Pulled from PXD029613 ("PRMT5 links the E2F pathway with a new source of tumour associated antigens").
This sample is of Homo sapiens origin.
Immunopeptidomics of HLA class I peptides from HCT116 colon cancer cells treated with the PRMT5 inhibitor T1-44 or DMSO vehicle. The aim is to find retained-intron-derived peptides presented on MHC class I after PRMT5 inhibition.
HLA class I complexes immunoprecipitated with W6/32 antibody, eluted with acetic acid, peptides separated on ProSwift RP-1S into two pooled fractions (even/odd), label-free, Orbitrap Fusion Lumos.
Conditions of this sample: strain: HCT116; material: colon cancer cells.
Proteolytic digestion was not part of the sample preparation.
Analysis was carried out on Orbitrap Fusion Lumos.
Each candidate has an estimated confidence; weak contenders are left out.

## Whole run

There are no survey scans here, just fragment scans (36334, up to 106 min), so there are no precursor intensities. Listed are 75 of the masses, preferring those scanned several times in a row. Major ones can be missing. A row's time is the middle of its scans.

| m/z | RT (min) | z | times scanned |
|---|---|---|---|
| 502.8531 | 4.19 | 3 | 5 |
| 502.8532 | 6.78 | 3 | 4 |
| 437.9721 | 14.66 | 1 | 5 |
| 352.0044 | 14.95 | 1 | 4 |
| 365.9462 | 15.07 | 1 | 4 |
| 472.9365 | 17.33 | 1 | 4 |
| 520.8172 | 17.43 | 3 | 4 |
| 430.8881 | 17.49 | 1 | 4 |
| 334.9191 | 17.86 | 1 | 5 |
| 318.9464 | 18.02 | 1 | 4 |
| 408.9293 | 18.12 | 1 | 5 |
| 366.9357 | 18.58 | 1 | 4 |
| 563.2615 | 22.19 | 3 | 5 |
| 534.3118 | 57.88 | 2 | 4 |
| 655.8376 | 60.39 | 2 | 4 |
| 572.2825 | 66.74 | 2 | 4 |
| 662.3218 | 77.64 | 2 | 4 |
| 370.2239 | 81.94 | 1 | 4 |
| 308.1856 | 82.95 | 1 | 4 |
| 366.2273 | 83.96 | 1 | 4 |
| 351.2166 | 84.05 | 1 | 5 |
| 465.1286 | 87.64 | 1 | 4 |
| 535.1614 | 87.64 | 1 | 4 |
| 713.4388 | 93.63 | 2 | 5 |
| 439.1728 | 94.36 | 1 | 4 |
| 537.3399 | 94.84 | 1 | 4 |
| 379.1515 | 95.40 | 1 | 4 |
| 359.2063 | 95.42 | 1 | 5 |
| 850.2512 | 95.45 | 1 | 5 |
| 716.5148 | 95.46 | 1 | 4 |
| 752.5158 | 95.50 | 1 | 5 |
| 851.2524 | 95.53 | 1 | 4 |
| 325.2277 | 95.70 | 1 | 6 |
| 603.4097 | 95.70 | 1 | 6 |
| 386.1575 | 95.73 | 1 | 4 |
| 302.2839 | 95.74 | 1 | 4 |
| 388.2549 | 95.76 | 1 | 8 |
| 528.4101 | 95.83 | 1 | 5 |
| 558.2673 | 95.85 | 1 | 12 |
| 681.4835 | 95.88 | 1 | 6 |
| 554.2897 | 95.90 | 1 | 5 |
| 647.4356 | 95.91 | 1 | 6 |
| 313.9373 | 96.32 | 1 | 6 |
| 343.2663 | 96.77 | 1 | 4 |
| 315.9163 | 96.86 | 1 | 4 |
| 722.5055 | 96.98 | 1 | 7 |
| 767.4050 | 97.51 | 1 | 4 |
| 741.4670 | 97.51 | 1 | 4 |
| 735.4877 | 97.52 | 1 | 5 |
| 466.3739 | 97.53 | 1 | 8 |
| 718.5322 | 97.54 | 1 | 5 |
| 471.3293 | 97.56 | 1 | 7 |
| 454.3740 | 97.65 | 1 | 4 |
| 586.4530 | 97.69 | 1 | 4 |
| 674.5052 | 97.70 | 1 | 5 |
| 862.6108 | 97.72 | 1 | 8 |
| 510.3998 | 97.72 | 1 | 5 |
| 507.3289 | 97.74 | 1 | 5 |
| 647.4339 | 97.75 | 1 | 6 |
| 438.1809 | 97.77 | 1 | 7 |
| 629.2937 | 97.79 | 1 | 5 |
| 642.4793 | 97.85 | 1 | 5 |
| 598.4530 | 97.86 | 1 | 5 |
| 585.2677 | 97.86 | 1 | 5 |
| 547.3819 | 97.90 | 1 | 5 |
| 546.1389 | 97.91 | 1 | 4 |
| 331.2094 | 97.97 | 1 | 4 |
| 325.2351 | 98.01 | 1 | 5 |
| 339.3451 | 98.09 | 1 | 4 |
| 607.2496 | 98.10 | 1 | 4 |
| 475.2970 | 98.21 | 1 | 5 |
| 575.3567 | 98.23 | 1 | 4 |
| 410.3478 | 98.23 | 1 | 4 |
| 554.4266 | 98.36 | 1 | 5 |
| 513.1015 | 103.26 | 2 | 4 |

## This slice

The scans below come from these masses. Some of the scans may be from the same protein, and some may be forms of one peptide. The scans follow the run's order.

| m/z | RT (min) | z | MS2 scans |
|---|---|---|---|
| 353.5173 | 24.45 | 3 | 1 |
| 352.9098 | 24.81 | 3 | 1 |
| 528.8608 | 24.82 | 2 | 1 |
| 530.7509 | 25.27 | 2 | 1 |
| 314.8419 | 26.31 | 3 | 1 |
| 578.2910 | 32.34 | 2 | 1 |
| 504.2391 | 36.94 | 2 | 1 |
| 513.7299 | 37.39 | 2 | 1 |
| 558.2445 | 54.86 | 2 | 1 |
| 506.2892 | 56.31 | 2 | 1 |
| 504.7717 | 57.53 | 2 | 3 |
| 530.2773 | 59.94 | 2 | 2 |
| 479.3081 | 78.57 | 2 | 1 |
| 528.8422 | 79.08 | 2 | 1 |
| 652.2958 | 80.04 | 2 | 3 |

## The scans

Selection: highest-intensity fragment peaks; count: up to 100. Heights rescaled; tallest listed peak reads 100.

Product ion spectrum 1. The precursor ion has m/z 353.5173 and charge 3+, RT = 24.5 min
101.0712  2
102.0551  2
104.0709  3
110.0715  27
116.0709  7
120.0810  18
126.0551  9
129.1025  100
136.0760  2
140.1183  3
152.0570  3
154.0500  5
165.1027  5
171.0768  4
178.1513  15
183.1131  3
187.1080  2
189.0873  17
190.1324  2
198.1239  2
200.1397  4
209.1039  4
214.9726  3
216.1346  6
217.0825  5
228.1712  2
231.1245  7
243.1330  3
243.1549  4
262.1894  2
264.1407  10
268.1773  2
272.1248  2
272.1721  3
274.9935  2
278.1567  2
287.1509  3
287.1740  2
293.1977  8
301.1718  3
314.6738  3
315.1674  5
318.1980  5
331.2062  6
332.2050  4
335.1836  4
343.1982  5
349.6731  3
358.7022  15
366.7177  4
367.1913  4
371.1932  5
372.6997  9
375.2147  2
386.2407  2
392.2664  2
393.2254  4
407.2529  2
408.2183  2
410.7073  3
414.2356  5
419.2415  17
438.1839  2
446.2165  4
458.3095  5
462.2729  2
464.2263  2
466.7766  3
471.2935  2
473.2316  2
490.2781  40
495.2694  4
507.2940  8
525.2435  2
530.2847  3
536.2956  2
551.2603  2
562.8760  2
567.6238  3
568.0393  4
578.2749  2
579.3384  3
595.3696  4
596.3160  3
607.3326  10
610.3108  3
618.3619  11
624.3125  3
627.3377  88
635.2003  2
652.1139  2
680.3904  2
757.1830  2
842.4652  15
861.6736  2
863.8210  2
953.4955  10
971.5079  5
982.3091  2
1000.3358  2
Plausible peptides:
1. SESKHAFRP (prob. 99%)
Ions assigned:
- immonium E, 102.0551
- immonium H, 110.0715
- y1+, 116.0709
- immonium F, 120.0810
- a2+, 189.0873
- b2+, 217.0825
- y2+, 272.1721
- internal AFR, 375.2147
- y3+, 419.2415
- y4+, 490.2781
- b5-H2O+, 551.2603
- y5-NH3+, 610.3108
- y5+, 627.3377
- y7+, 842.4652
- y8-H2O+, 953.4955
- y8+, 971.5079

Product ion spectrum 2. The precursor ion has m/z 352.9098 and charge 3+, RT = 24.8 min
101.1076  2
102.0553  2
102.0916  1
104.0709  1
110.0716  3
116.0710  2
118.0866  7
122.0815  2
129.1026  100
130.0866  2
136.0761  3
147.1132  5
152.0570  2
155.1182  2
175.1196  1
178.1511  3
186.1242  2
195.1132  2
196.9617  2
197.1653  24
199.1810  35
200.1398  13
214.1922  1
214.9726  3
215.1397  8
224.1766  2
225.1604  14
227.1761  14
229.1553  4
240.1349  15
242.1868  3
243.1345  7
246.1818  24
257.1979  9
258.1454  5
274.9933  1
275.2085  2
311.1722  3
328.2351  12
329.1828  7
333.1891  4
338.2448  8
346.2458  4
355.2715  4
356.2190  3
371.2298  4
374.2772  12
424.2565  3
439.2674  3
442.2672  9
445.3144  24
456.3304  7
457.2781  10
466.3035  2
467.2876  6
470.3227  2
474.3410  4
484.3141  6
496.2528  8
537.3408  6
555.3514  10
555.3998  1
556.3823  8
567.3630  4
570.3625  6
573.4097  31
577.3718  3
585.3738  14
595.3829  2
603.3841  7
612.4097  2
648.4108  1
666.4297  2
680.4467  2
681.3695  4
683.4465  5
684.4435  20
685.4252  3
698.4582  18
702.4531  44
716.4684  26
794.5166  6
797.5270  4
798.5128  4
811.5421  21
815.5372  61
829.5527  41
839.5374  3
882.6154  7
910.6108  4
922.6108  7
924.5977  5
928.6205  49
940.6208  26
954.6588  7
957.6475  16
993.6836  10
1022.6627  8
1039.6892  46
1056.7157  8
Plausible peptides:
1. KLLEKAKKV (prob. 99%)
Ions assigned:
- a1+, 101.1076
- immonium E, 102.0553
- y1+, 118.0866
- a2+, 214.1922
- b2-H2O+, 224.1766
- b2-NH3+, 225.1604
- y2-NH3+, 229.1553
- b2+, 242.1868
- y2+, 246.1818
- internal EKA-H2O, 311.1722
- internal KAK, 328.2351
- internal EKA, 329.1828
- b3-NH3+, 338.2448
- b3+, 355.2715
- internal LLE, 356.2190
- internal LEK, 371.2298
- y3+, 374.2772
- internal LEKA, 442.2672
- y4+, 445.3144
- internal KAKK, 456.3304
- internal EKAK, 457.2781
- b4-H2O+, 466.3035
- b4-NH3+, 467.2876
- b8++, 470.3227
- b4+, 484.3141
- y5-NH3+, 556.3823
- y5+, 573.4097
- b5-NH3+, 595.3829
- b5+, 612.4097
- b6+, 683.4465
- y6-H2O+, 684.4435
- y6-NH3+, 685.4252
- y6+, 702.4531
- b7-NH3+, 794.5166
- y7-H2O+, 797.5270
- y7-NH3+, 798.5128
- b7+, 811.5421
- y7+, 815.5372
- y8-H2O+, 910.6108
- b8-NH3+, 922.6108
- y8+, 928.6205
- precursor+, 1056.7157

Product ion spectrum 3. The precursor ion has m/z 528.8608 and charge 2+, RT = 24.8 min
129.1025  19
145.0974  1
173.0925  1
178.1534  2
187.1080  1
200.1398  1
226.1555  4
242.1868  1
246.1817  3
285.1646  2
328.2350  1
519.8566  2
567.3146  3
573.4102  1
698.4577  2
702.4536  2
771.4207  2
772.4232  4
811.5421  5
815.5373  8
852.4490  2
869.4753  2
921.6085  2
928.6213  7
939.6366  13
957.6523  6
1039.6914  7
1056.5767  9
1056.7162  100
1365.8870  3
Same neutral mass as scan 2, in a different charge state and at about the same time. The peaks in common include that scan's b2+, b7+, y2+, y5+, y6+, y7+ and y8+.
Plausible peptides:
1. KLLEKAKKV (prob. 98%)
Ions assigned:
- b2+, 242.1868
- y2+, 246.1817
- internal KAK, 328.2350
- precursor-H2O++, 519.8566
- y5+, 573.4102
- y6+, 702.4536
- b7+, 811.5421
- y7+, 815.5373
- y8+, 928.6213
- b8+, 939.6366
- precursor+, 1056.7162

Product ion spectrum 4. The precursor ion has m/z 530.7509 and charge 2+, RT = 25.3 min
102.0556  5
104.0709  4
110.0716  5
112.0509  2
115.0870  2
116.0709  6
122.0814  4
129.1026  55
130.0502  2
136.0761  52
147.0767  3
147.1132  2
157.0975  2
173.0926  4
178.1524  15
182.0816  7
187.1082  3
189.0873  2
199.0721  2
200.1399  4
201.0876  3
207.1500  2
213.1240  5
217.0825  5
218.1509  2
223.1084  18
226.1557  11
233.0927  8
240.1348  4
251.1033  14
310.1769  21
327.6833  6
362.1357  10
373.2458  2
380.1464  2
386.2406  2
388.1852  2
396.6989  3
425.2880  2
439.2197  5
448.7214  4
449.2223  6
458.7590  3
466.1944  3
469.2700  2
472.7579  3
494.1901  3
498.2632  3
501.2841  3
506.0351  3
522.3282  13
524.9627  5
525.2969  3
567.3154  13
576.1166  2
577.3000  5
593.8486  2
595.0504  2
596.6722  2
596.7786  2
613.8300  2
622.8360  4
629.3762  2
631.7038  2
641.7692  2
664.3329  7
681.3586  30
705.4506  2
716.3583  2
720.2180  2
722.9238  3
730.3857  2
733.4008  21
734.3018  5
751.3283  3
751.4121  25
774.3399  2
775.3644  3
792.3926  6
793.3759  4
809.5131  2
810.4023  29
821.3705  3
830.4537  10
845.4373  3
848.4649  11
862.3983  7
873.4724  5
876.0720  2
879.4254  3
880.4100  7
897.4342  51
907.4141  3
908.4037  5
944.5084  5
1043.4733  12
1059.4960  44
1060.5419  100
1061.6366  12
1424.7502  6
Plausible peptides:
1. YSENKEKY (prob. 99%)
Ions assigned:
- immonium E, 102.0556
- immonium Y, 136.0761
- y1+, 182.0816
- a2+, 223.1084
- b2-H2O+, 233.0927
- b2+, 251.1033
- y2+, 310.1769
- b3-H2O+, 362.1357
- b3+, 380.1464
- internal KEK, 386.2406
- y6-H2O++, 396.6989
- y3+, 439.2197
- y7++, 449.2223
- a4+, 466.1944
- b4+, 494.1901
- y4+, 567.3154
- y5-NH3+, 664.3329
- y5+, 681.3586
- b6-NH3+, 734.3018
- b6+, 751.3283
- y6-H2O+, 792.3926
- y6-NH3+, 793.3759
- y6+, 810.4023
- b7-NH3+, 862.3983
- b7+, 879.4254
- y7-NH3+, 880.4100
- y7+, 897.4342

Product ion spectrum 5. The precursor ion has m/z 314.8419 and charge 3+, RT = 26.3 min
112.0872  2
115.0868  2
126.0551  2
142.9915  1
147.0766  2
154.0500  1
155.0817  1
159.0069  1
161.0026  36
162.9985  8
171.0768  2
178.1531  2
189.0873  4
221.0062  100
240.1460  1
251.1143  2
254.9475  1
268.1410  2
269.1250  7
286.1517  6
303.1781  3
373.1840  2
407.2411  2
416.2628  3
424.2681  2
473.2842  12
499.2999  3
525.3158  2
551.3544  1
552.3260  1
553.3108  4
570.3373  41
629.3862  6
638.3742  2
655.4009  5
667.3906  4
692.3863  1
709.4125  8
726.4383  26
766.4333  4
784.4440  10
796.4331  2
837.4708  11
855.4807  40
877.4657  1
Plausible peptides:
1. SERPGLRGA (prob. 99%)
Ions assigned:
- immonium R-NH3, 112.0872
- y2+, 147.0766
- internal PG, 155.0817
- a2+, 189.0873
- y3-NH3+, 286.1517
- y3+, 303.1781
- b3+, 373.1840
- y4+, 416.2628
- internal RPGL, 424.2681
- y5+, 473.2842
- y6-NH3+, 553.3108
- y6+, 570.3373
- y7-NH3+, 709.4125
- y7+, 726.4383
- y8-H2O+, 837.4708
- y8+, 855.4807

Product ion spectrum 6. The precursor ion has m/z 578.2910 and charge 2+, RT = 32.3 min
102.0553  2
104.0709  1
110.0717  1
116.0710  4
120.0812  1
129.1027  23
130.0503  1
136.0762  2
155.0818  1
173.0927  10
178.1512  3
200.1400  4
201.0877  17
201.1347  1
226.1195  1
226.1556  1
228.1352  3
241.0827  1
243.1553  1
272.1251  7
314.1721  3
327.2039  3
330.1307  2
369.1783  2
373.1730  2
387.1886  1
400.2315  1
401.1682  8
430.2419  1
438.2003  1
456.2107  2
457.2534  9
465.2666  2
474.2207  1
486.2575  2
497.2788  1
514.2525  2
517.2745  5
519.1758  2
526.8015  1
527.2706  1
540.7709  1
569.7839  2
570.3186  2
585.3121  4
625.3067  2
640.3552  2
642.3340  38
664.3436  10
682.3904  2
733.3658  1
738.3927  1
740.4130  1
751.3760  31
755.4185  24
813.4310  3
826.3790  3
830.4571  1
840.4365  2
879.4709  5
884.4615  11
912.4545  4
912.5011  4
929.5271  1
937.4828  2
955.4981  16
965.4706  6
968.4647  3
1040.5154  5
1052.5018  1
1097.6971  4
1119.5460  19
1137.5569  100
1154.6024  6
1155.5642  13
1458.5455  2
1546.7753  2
Plausible peptides:
1. AEAELGQGRQP (prob. 99%)
Ions assigned:
- immonium E, 102.0553
- y1+, 116.0710
- a2+, 173.0927
- b2+, 201.0877
- y2-H2O+, 226.1195
- b3+, 272.1251
- internal AEL, 314.1721
- internal EAE, 330.1307
- a4+, 373.1730
- y3+, 400.2315
- b4+, 401.1682
- y4+, 457.2534
- a5+, 486.2575
- b5+, 514.2525
- precursor-NH3++, 569.7839
- y5+, 585.3121
- y6-NH3+, 625.3067
- y6+, 642.3340
- y7-NH3+, 738.3927
- y7+, 755.4185
- y8+, 884.4615
- b9+, 912.4545
- y9-H2O+, 937.4828
- y9+, 955.4981
- b10+, 1040.5154

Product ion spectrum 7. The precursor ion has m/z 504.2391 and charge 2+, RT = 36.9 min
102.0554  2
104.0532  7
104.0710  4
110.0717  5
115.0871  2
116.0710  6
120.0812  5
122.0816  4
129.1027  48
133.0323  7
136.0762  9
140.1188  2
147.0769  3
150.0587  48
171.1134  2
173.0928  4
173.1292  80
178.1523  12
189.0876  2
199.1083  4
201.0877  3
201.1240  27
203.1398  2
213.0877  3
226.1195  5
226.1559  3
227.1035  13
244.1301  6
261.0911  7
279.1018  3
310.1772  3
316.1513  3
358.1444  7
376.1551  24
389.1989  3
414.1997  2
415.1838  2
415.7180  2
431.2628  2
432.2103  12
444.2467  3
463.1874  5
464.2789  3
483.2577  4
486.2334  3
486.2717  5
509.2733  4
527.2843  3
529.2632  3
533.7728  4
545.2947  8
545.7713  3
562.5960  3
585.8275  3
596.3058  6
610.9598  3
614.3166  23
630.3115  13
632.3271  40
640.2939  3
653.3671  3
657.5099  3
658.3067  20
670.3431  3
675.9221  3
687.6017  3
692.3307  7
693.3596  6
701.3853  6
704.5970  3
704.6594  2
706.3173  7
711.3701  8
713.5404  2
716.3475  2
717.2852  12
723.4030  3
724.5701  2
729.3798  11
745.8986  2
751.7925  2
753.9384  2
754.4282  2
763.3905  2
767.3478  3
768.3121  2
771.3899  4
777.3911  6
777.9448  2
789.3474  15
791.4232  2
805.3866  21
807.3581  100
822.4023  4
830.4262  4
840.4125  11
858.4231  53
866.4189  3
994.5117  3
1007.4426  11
Plausible peptides:
1. SLDKTSPEM (prob. 99%)
Ions assigned:
- immonium E, 102.0554
- immonium M, 104.0532
- y1+, 150.0587
- a2+, 173.1292
- internal TS, 189.0876
- internal PE-CO, 199.1083
- b2+, 201.1240
- internal PE, 227.1035
- internal DK, 244.1301
- y2-H2O+, 261.0911
- y2+, 279.1018
- b3+, 316.1513
- y3-H2O+, 358.1444
- y3+, 376.1551
- internal TSPE, 415.1838
- internal DKTS, 432.2103
- b4+, 444.2467
- y4+, 463.1874
- b5-H2O+, 527.2843
- b5+, 545.2947
- b6-H2O+, 614.3166
- b6+, 632.3271
- y6+, 692.3307
- a7+, 701.3853
- b7-H2O+, 711.3701
- b7+, 729.3798
- y7-H2O+, 789.3474
- y7+, 807.3581
- a8+, 830.4262
- b8-H2O+, 840.4125
- b8+, 858.4231

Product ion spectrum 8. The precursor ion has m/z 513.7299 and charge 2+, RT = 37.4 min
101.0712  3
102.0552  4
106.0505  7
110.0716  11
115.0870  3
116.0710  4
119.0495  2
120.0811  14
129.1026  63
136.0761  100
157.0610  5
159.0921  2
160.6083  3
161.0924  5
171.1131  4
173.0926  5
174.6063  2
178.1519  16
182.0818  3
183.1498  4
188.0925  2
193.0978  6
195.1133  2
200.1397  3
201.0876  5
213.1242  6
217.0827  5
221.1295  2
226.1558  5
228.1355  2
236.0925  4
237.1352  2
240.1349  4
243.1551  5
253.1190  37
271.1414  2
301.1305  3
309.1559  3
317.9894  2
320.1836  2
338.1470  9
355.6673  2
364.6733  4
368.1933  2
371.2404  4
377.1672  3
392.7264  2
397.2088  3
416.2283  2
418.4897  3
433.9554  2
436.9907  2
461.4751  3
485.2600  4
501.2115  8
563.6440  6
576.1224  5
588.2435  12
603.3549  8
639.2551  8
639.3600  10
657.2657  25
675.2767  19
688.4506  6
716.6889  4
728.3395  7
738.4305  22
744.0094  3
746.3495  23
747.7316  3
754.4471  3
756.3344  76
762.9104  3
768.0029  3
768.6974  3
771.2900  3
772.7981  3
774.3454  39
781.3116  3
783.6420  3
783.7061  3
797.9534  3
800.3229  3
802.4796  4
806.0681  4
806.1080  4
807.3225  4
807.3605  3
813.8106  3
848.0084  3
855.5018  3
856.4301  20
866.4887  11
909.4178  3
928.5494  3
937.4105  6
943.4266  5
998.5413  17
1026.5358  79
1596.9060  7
Plausible peptides:
1. AEHYSSVYA (prob. 99%)
Ions assigned:
- immonium E, 102.0552
- immonium H, 110.0716
- immonium Y, 136.0761
- a2+, 173.0926
- b2+, 201.0876
- y2+, 253.1190
- b3+, 338.1470
- b4+, 501.2115
- b5+, 588.2435
- b6-H2O+, 657.2657
- b6+, 675.2767
- a7+, 746.3495
- b7-H2O+, 756.3344
- b7+, 774.3454
- a8+, 909.4178
- b8+, 937.4105

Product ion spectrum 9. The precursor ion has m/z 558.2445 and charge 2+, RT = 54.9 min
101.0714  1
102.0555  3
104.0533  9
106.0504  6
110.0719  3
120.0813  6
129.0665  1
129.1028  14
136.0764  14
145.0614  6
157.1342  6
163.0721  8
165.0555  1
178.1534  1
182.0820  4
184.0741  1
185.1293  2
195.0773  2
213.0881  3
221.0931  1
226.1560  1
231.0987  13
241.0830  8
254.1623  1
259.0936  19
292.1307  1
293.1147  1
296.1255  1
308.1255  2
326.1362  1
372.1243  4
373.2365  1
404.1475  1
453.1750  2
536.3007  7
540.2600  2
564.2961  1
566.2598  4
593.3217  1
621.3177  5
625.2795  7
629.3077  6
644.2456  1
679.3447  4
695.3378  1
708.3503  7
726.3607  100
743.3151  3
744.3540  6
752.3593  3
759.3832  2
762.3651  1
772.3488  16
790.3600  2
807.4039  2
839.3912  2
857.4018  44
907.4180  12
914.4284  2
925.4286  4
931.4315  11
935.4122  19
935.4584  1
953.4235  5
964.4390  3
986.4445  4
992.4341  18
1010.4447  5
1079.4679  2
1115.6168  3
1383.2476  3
Plausible peptides:
1. EEMPRFYGS (prob. 99%)
Ions assigned:
- a1+, 102.0555
- immonium M, 104.0533
- y1+, 106.0504
- immonium F, 120.0813
- immonium Y, 136.0764
- y2-H2O+, 145.0614
- y2+, 163.0721
- internal YG, 221.0931
- a2+, 231.0987
- b2-H2O+, 241.0830
- internal PR, 254.1623
- b2+, 259.0936
- y3-H2O+, 308.1255
- y3+, 326.1362
- b3-H2O+, 372.1243
- internal PRFY, 564.2961
- internal PRFYG, 621.3177
- b5-H2O+, 625.2795
- y5+, 629.3077
- y6-H2O+, 708.3503
- y6+, 726.3607
- a6+, 762.3651
- b6-H2O+, 772.3488
- b6+, 790.3600
- y7-H2O+, 839.3912
- y7+, 857.4018
- a7+, 925.4286
- b7-H2O+, 935.4122
- b7+, 953.4235
- y8+, 986.4445
- b8-H2O+, 992.4341
- b8+, 1010.4447

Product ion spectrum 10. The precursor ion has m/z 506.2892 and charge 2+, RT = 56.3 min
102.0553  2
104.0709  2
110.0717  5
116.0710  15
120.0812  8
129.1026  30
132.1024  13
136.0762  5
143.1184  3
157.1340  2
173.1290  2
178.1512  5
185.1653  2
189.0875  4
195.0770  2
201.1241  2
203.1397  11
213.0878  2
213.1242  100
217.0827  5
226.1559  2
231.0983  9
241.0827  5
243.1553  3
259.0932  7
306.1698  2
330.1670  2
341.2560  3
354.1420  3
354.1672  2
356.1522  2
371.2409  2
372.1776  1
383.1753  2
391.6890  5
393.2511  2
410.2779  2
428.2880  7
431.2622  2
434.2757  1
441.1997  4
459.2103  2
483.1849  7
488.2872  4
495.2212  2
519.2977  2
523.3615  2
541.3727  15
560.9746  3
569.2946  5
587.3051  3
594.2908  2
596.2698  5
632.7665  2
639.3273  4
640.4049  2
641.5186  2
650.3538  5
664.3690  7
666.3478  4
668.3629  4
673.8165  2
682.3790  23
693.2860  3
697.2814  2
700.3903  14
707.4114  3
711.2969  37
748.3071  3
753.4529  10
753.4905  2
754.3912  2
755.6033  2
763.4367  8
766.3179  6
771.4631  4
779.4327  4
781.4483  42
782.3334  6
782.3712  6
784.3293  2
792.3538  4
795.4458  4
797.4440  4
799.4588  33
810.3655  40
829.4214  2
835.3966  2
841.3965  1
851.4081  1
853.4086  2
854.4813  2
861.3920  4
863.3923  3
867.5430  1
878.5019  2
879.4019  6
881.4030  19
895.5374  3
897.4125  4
Plausible peptides:
1. EELSKLVPP (prob. 99%)
Ions assigned:
- a1+, 102.0553
- y1+, 116.0710
- y2+, 213.1242
- a2+, 231.0983
- b2-H2O+, 241.0827
- b2+, 259.0932
- internal ELS, 330.1670
- internal KLV, 341.2560
- b3-H2O+, 354.1672
- b3+, 372.1776
- internal SKLV, 428.2880
- b4-H2O+, 441.1997
- b4+, 459.2103
- b5-H2O+, 569.2946
- b5+, 587.3051
- y6+, 640.4049
- b6-H2O+, 682.3790
- b6+, 700.3903
- y7+, 753.4905
- a7+, 771.4631
- b7-H2O+, 781.4483
- b7+, 799.4588
- b8-H2O+, 878.5019

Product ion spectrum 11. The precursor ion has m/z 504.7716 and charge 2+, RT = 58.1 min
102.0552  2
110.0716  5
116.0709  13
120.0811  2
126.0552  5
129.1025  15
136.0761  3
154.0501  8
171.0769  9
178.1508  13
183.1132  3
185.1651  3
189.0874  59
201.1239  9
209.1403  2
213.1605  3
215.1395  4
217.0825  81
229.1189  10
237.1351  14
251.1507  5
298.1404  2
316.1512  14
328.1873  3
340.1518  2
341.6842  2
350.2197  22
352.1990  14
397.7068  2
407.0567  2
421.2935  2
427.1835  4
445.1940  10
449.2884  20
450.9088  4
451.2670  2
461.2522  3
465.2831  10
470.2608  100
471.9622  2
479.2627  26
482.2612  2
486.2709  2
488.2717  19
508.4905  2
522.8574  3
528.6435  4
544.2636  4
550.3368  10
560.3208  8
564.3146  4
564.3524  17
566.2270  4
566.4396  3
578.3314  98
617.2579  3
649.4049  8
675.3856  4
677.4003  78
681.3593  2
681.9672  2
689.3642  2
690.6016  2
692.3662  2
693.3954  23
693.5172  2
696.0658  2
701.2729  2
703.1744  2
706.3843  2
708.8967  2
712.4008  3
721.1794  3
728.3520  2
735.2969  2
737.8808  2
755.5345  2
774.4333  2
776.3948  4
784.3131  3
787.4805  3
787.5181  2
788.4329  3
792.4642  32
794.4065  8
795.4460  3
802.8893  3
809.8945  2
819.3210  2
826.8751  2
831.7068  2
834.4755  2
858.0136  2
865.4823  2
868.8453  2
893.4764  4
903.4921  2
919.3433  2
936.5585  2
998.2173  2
Plausible peptides:
1. SEVEVIHVP (prob. 99%)
Ions assigned:
- immonium E, 102.0552
- immonium H, 110.0716
- y1+, 116.0709
- a2+, 189.0874
- y2+, 215.1395
- b2+, 217.0825
- b3-H2O+, 298.1404
- b3+, 316.1512
- internal VEV, 328.1873
- internal VIH, 350.2197
- y3+, 352.1990
- b7++, 397.7068
- b4-H2O+, 427.1835
- b4+, 445.1940
- internal VIHV, 449.2884
- y8++, 461.2522
- y4+, 465.2831
- internal EVIH, 479.2627
- b5+, 544.2636
- y5+, 564.3524
- y6-H2O+, 675.3856
- y6+, 693.3954
- b7-H2O+, 776.3948
- y7+, 792.4642
- b7+, 794.4065
- a8+, 865.4823
- b8+, 893.4764
- y8-H2O+, 903.4921

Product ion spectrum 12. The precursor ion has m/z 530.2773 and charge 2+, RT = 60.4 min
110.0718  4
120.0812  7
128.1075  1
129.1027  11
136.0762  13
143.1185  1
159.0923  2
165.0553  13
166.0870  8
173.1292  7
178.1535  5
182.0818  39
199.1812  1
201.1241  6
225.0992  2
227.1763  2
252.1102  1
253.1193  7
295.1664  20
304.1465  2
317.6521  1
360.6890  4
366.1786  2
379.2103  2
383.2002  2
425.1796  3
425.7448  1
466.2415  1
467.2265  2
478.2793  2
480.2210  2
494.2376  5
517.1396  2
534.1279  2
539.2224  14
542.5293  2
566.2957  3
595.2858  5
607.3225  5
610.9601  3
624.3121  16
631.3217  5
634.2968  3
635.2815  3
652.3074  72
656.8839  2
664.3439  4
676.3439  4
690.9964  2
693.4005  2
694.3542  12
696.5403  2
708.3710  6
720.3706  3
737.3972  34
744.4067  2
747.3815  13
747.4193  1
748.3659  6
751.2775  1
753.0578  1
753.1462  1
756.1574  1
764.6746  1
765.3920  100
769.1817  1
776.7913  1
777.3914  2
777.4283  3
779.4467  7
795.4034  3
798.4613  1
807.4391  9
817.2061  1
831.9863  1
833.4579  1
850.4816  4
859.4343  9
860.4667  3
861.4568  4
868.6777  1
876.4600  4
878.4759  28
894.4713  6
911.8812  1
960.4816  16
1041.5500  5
Plausible peptides:
1. VTDIHQLSF (prob. 99%)
Ions assigned:
- immonium H, 110.0718
- immonium F, 120.0812
- y1+, 166.0870
- a2+, 173.1292
- b2+, 201.1241
- y2+, 253.1193
- b5+, 566.2957
- y5+, 631.3217
- b6-H2O+, 676.3439
- b6+, 694.3542
- y6+, 744.4067
- a7+, 779.4467
- b7+, 807.4391
- y7+, 859.4343
- b8-H2O+, 876.4600
- b8+, 894.4713
- y8+, 960.4816
Probably co-isolated: AGLHDSLALY [z=2] - y1+ 182.0818, y2+ 295.1664, b4+ 379.2103, b5+ 494.2376, b8+ 765.3920, b9+ 878.4759

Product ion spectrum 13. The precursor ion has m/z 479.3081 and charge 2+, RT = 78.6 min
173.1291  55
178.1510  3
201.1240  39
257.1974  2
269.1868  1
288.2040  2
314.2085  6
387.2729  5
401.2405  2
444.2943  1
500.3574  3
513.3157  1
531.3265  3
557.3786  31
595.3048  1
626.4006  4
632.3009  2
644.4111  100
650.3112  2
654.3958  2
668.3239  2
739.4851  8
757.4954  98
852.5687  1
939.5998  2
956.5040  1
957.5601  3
Plausible peptides:
1. SLLSGLVRL (prob. 99%)
Ions assigned:
- a2+, 173.1291
- b2+, 201.1240
- y2+, 288.2040
- b3+, 314.2085
- y3+, 387.2729
- b4+, 401.2405
- y4+, 500.3574
- y5+, 557.3786
- y6-H2O+, 626.4006
- y6+, 644.4111
- y7-H2O+, 739.4851
- y7+, 757.4954
- y8-H2O+, 852.5687

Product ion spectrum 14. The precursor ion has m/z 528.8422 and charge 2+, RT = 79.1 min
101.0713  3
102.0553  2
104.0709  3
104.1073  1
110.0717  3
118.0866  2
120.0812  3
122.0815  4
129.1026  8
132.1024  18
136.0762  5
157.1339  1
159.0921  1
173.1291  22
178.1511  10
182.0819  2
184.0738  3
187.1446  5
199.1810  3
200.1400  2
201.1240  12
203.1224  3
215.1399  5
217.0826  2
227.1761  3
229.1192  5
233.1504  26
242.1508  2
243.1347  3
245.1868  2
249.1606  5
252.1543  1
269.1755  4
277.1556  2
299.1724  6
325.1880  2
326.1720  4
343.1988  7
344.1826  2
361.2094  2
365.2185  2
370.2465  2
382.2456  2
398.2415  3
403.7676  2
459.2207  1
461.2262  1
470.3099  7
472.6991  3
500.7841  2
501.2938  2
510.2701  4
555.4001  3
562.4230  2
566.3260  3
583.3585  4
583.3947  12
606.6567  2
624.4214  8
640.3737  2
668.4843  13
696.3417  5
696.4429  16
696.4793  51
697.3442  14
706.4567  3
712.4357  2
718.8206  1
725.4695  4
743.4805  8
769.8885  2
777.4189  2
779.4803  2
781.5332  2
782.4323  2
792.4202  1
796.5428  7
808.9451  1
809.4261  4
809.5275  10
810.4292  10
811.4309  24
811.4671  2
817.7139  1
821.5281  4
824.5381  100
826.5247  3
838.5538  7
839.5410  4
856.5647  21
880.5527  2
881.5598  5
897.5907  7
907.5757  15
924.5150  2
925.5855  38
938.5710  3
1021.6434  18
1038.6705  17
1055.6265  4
Plausible peptides:
1. SLIRILQTI (prob. 99%)
Ions assigned:
- immonium Q, 101.0713
- y1+, 132.1024
- a2+, 173.1291
- internal LI-CO, 199.1810
- b2+, 201.1240
- y2-H2O+, 215.1399
- internal LI, 227.1761
- y2+, 233.1504
- internal LQ, 242.1508
- y3-H2O+, 343.1988
- y3-NH3+, 344.1826
- y3+, 361.2094
- b7-H2O++, 403.7676
- b4+, 470.3099
- a5+, 555.4001
- b5+, 583.3947
- a6+, 668.4843
- b6+, 696.4793
- y6-H2O+, 725.4695
- y6+, 743.4805
- a7+, 796.5428
- b7+, 824.5381
- y7-H2O+, 838.5538
- y7-NH3+, 839.5410
- y7+, 856.5647
- a8+, 897.5907
- b8-H2O+, 907.5757
- b8+, 925.5855

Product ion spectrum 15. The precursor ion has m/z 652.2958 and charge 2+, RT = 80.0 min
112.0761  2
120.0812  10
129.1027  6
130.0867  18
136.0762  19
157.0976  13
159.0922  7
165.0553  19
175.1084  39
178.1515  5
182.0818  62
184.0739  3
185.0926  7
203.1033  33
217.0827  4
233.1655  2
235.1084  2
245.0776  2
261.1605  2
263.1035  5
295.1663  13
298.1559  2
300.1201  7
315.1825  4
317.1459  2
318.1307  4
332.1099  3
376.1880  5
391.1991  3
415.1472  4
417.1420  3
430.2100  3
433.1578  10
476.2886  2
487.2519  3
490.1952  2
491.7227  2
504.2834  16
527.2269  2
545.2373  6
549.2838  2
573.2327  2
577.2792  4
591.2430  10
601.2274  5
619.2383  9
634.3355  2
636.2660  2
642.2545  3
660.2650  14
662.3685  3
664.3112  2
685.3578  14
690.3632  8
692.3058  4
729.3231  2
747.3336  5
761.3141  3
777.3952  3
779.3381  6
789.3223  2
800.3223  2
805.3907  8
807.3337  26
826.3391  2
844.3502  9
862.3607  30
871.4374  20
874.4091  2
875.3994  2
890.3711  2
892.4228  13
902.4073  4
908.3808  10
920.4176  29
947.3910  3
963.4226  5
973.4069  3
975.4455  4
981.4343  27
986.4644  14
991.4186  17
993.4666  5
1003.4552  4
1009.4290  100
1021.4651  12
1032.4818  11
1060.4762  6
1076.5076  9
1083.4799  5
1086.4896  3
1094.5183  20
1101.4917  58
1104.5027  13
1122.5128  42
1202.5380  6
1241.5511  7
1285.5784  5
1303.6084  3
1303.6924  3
Plausible peptides:
1. TTDDWKDFLY (prob. 99%)
Ions assigned:
- immonium F, 120.0812
- immonium Y, 136.0762
- immonium W, 159.0922
- a2+, 175.1084
- y1+, 182.0818
- b2-H2O+, 185.0926
- b2+, 203.1033
- internal TD, 217.0827
- internal FL-CO, 233.1655
- internal DF-CO, 235.1084
- internal FL, 261.1605
- internal DF, 263.1035
- y2+, 295.1663
- b3-H2O+, 300.1201
- internal WK, 315.1825
- b3+, 318.1307
- internal TDD, 332.1099
- internal DFL, 376.1880
- internal KDF, 391.1991
- b4-H2O+, 415.1472
- internal DDW, 417.1420
- internal DWK, 430.2100
- b4+, 433.1578
- internal KDFL, 504.2834
- internal DDWK, 545.2373
- internal WKDF, 577.2792
- a5+, 591.2430
- b5-H2O+, 601.2274
- b5+, 619.2383
- y5+, 685.3578
- b6-H2O+, 729.3231
- b6+, 747.3336
- b7-H2O+, 844.3502
- b7+, 862.3607
- y6+, 871.4374
- a8+, 981.4343
- y7+, 986.4644
- b8-H2O+, 991.4186
- b8+, 1009.4290
- y8-H2O+, 1083.4799
- a9+, 1094.5183
- y8+, 1101.4917
- b9-H2O+, 1104.5027
- b9+, 1122.5128
- y9+, 1202.5380

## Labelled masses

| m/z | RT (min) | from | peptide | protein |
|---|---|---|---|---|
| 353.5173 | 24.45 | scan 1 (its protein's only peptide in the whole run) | SESKHAFRP | PLEKHA1 (rests on one peptide) |
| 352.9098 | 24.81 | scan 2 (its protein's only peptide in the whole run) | KLLEKAKKV | DIMT1 (rests on one peptide) |
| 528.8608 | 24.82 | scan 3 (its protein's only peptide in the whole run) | KLLEKAKKV | DIMT1 (rests on one peptide) |
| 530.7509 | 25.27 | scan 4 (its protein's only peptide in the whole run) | YSENKEKY | PSIP1 (rests on one peptide) |
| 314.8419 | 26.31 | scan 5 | SERPGLRGA | DCTN1 |
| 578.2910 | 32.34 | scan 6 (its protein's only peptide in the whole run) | AEAELGQGRQP | MTG2 (rests on one peptide) |
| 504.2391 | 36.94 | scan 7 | SLDKTSPEM | RIF1 |
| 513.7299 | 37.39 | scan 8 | AEHYSSVYA | DENND5B |
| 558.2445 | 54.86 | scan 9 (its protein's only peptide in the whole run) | EEMPRFYGS | BIN3 (rests on one peptide) |
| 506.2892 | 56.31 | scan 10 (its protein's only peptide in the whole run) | EELSKLVPP | ATP2C1 (rests on one peptide) |
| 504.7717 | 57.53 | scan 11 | SEVEVIHVP | DPP9 |
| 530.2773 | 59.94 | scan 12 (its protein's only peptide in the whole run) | VTDIHQLSF | OMA1 (rests on one peptide) |
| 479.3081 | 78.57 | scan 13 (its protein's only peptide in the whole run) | SLLSGLVRL | TICAM1 (rests on one peptide) |
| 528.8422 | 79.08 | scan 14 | SLIRILQTI | DENND5B |
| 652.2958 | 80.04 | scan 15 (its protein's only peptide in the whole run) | TTDDWKDFLY | LTA4H (rests on one peptide) |

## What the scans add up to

- Scans 8 and 14: 2 peptides of DENN domain-containing protein 5B (DENND5B, Q6ZUT9). These scans cover residues 141-149 and 1249-1257 of its 1274 residues.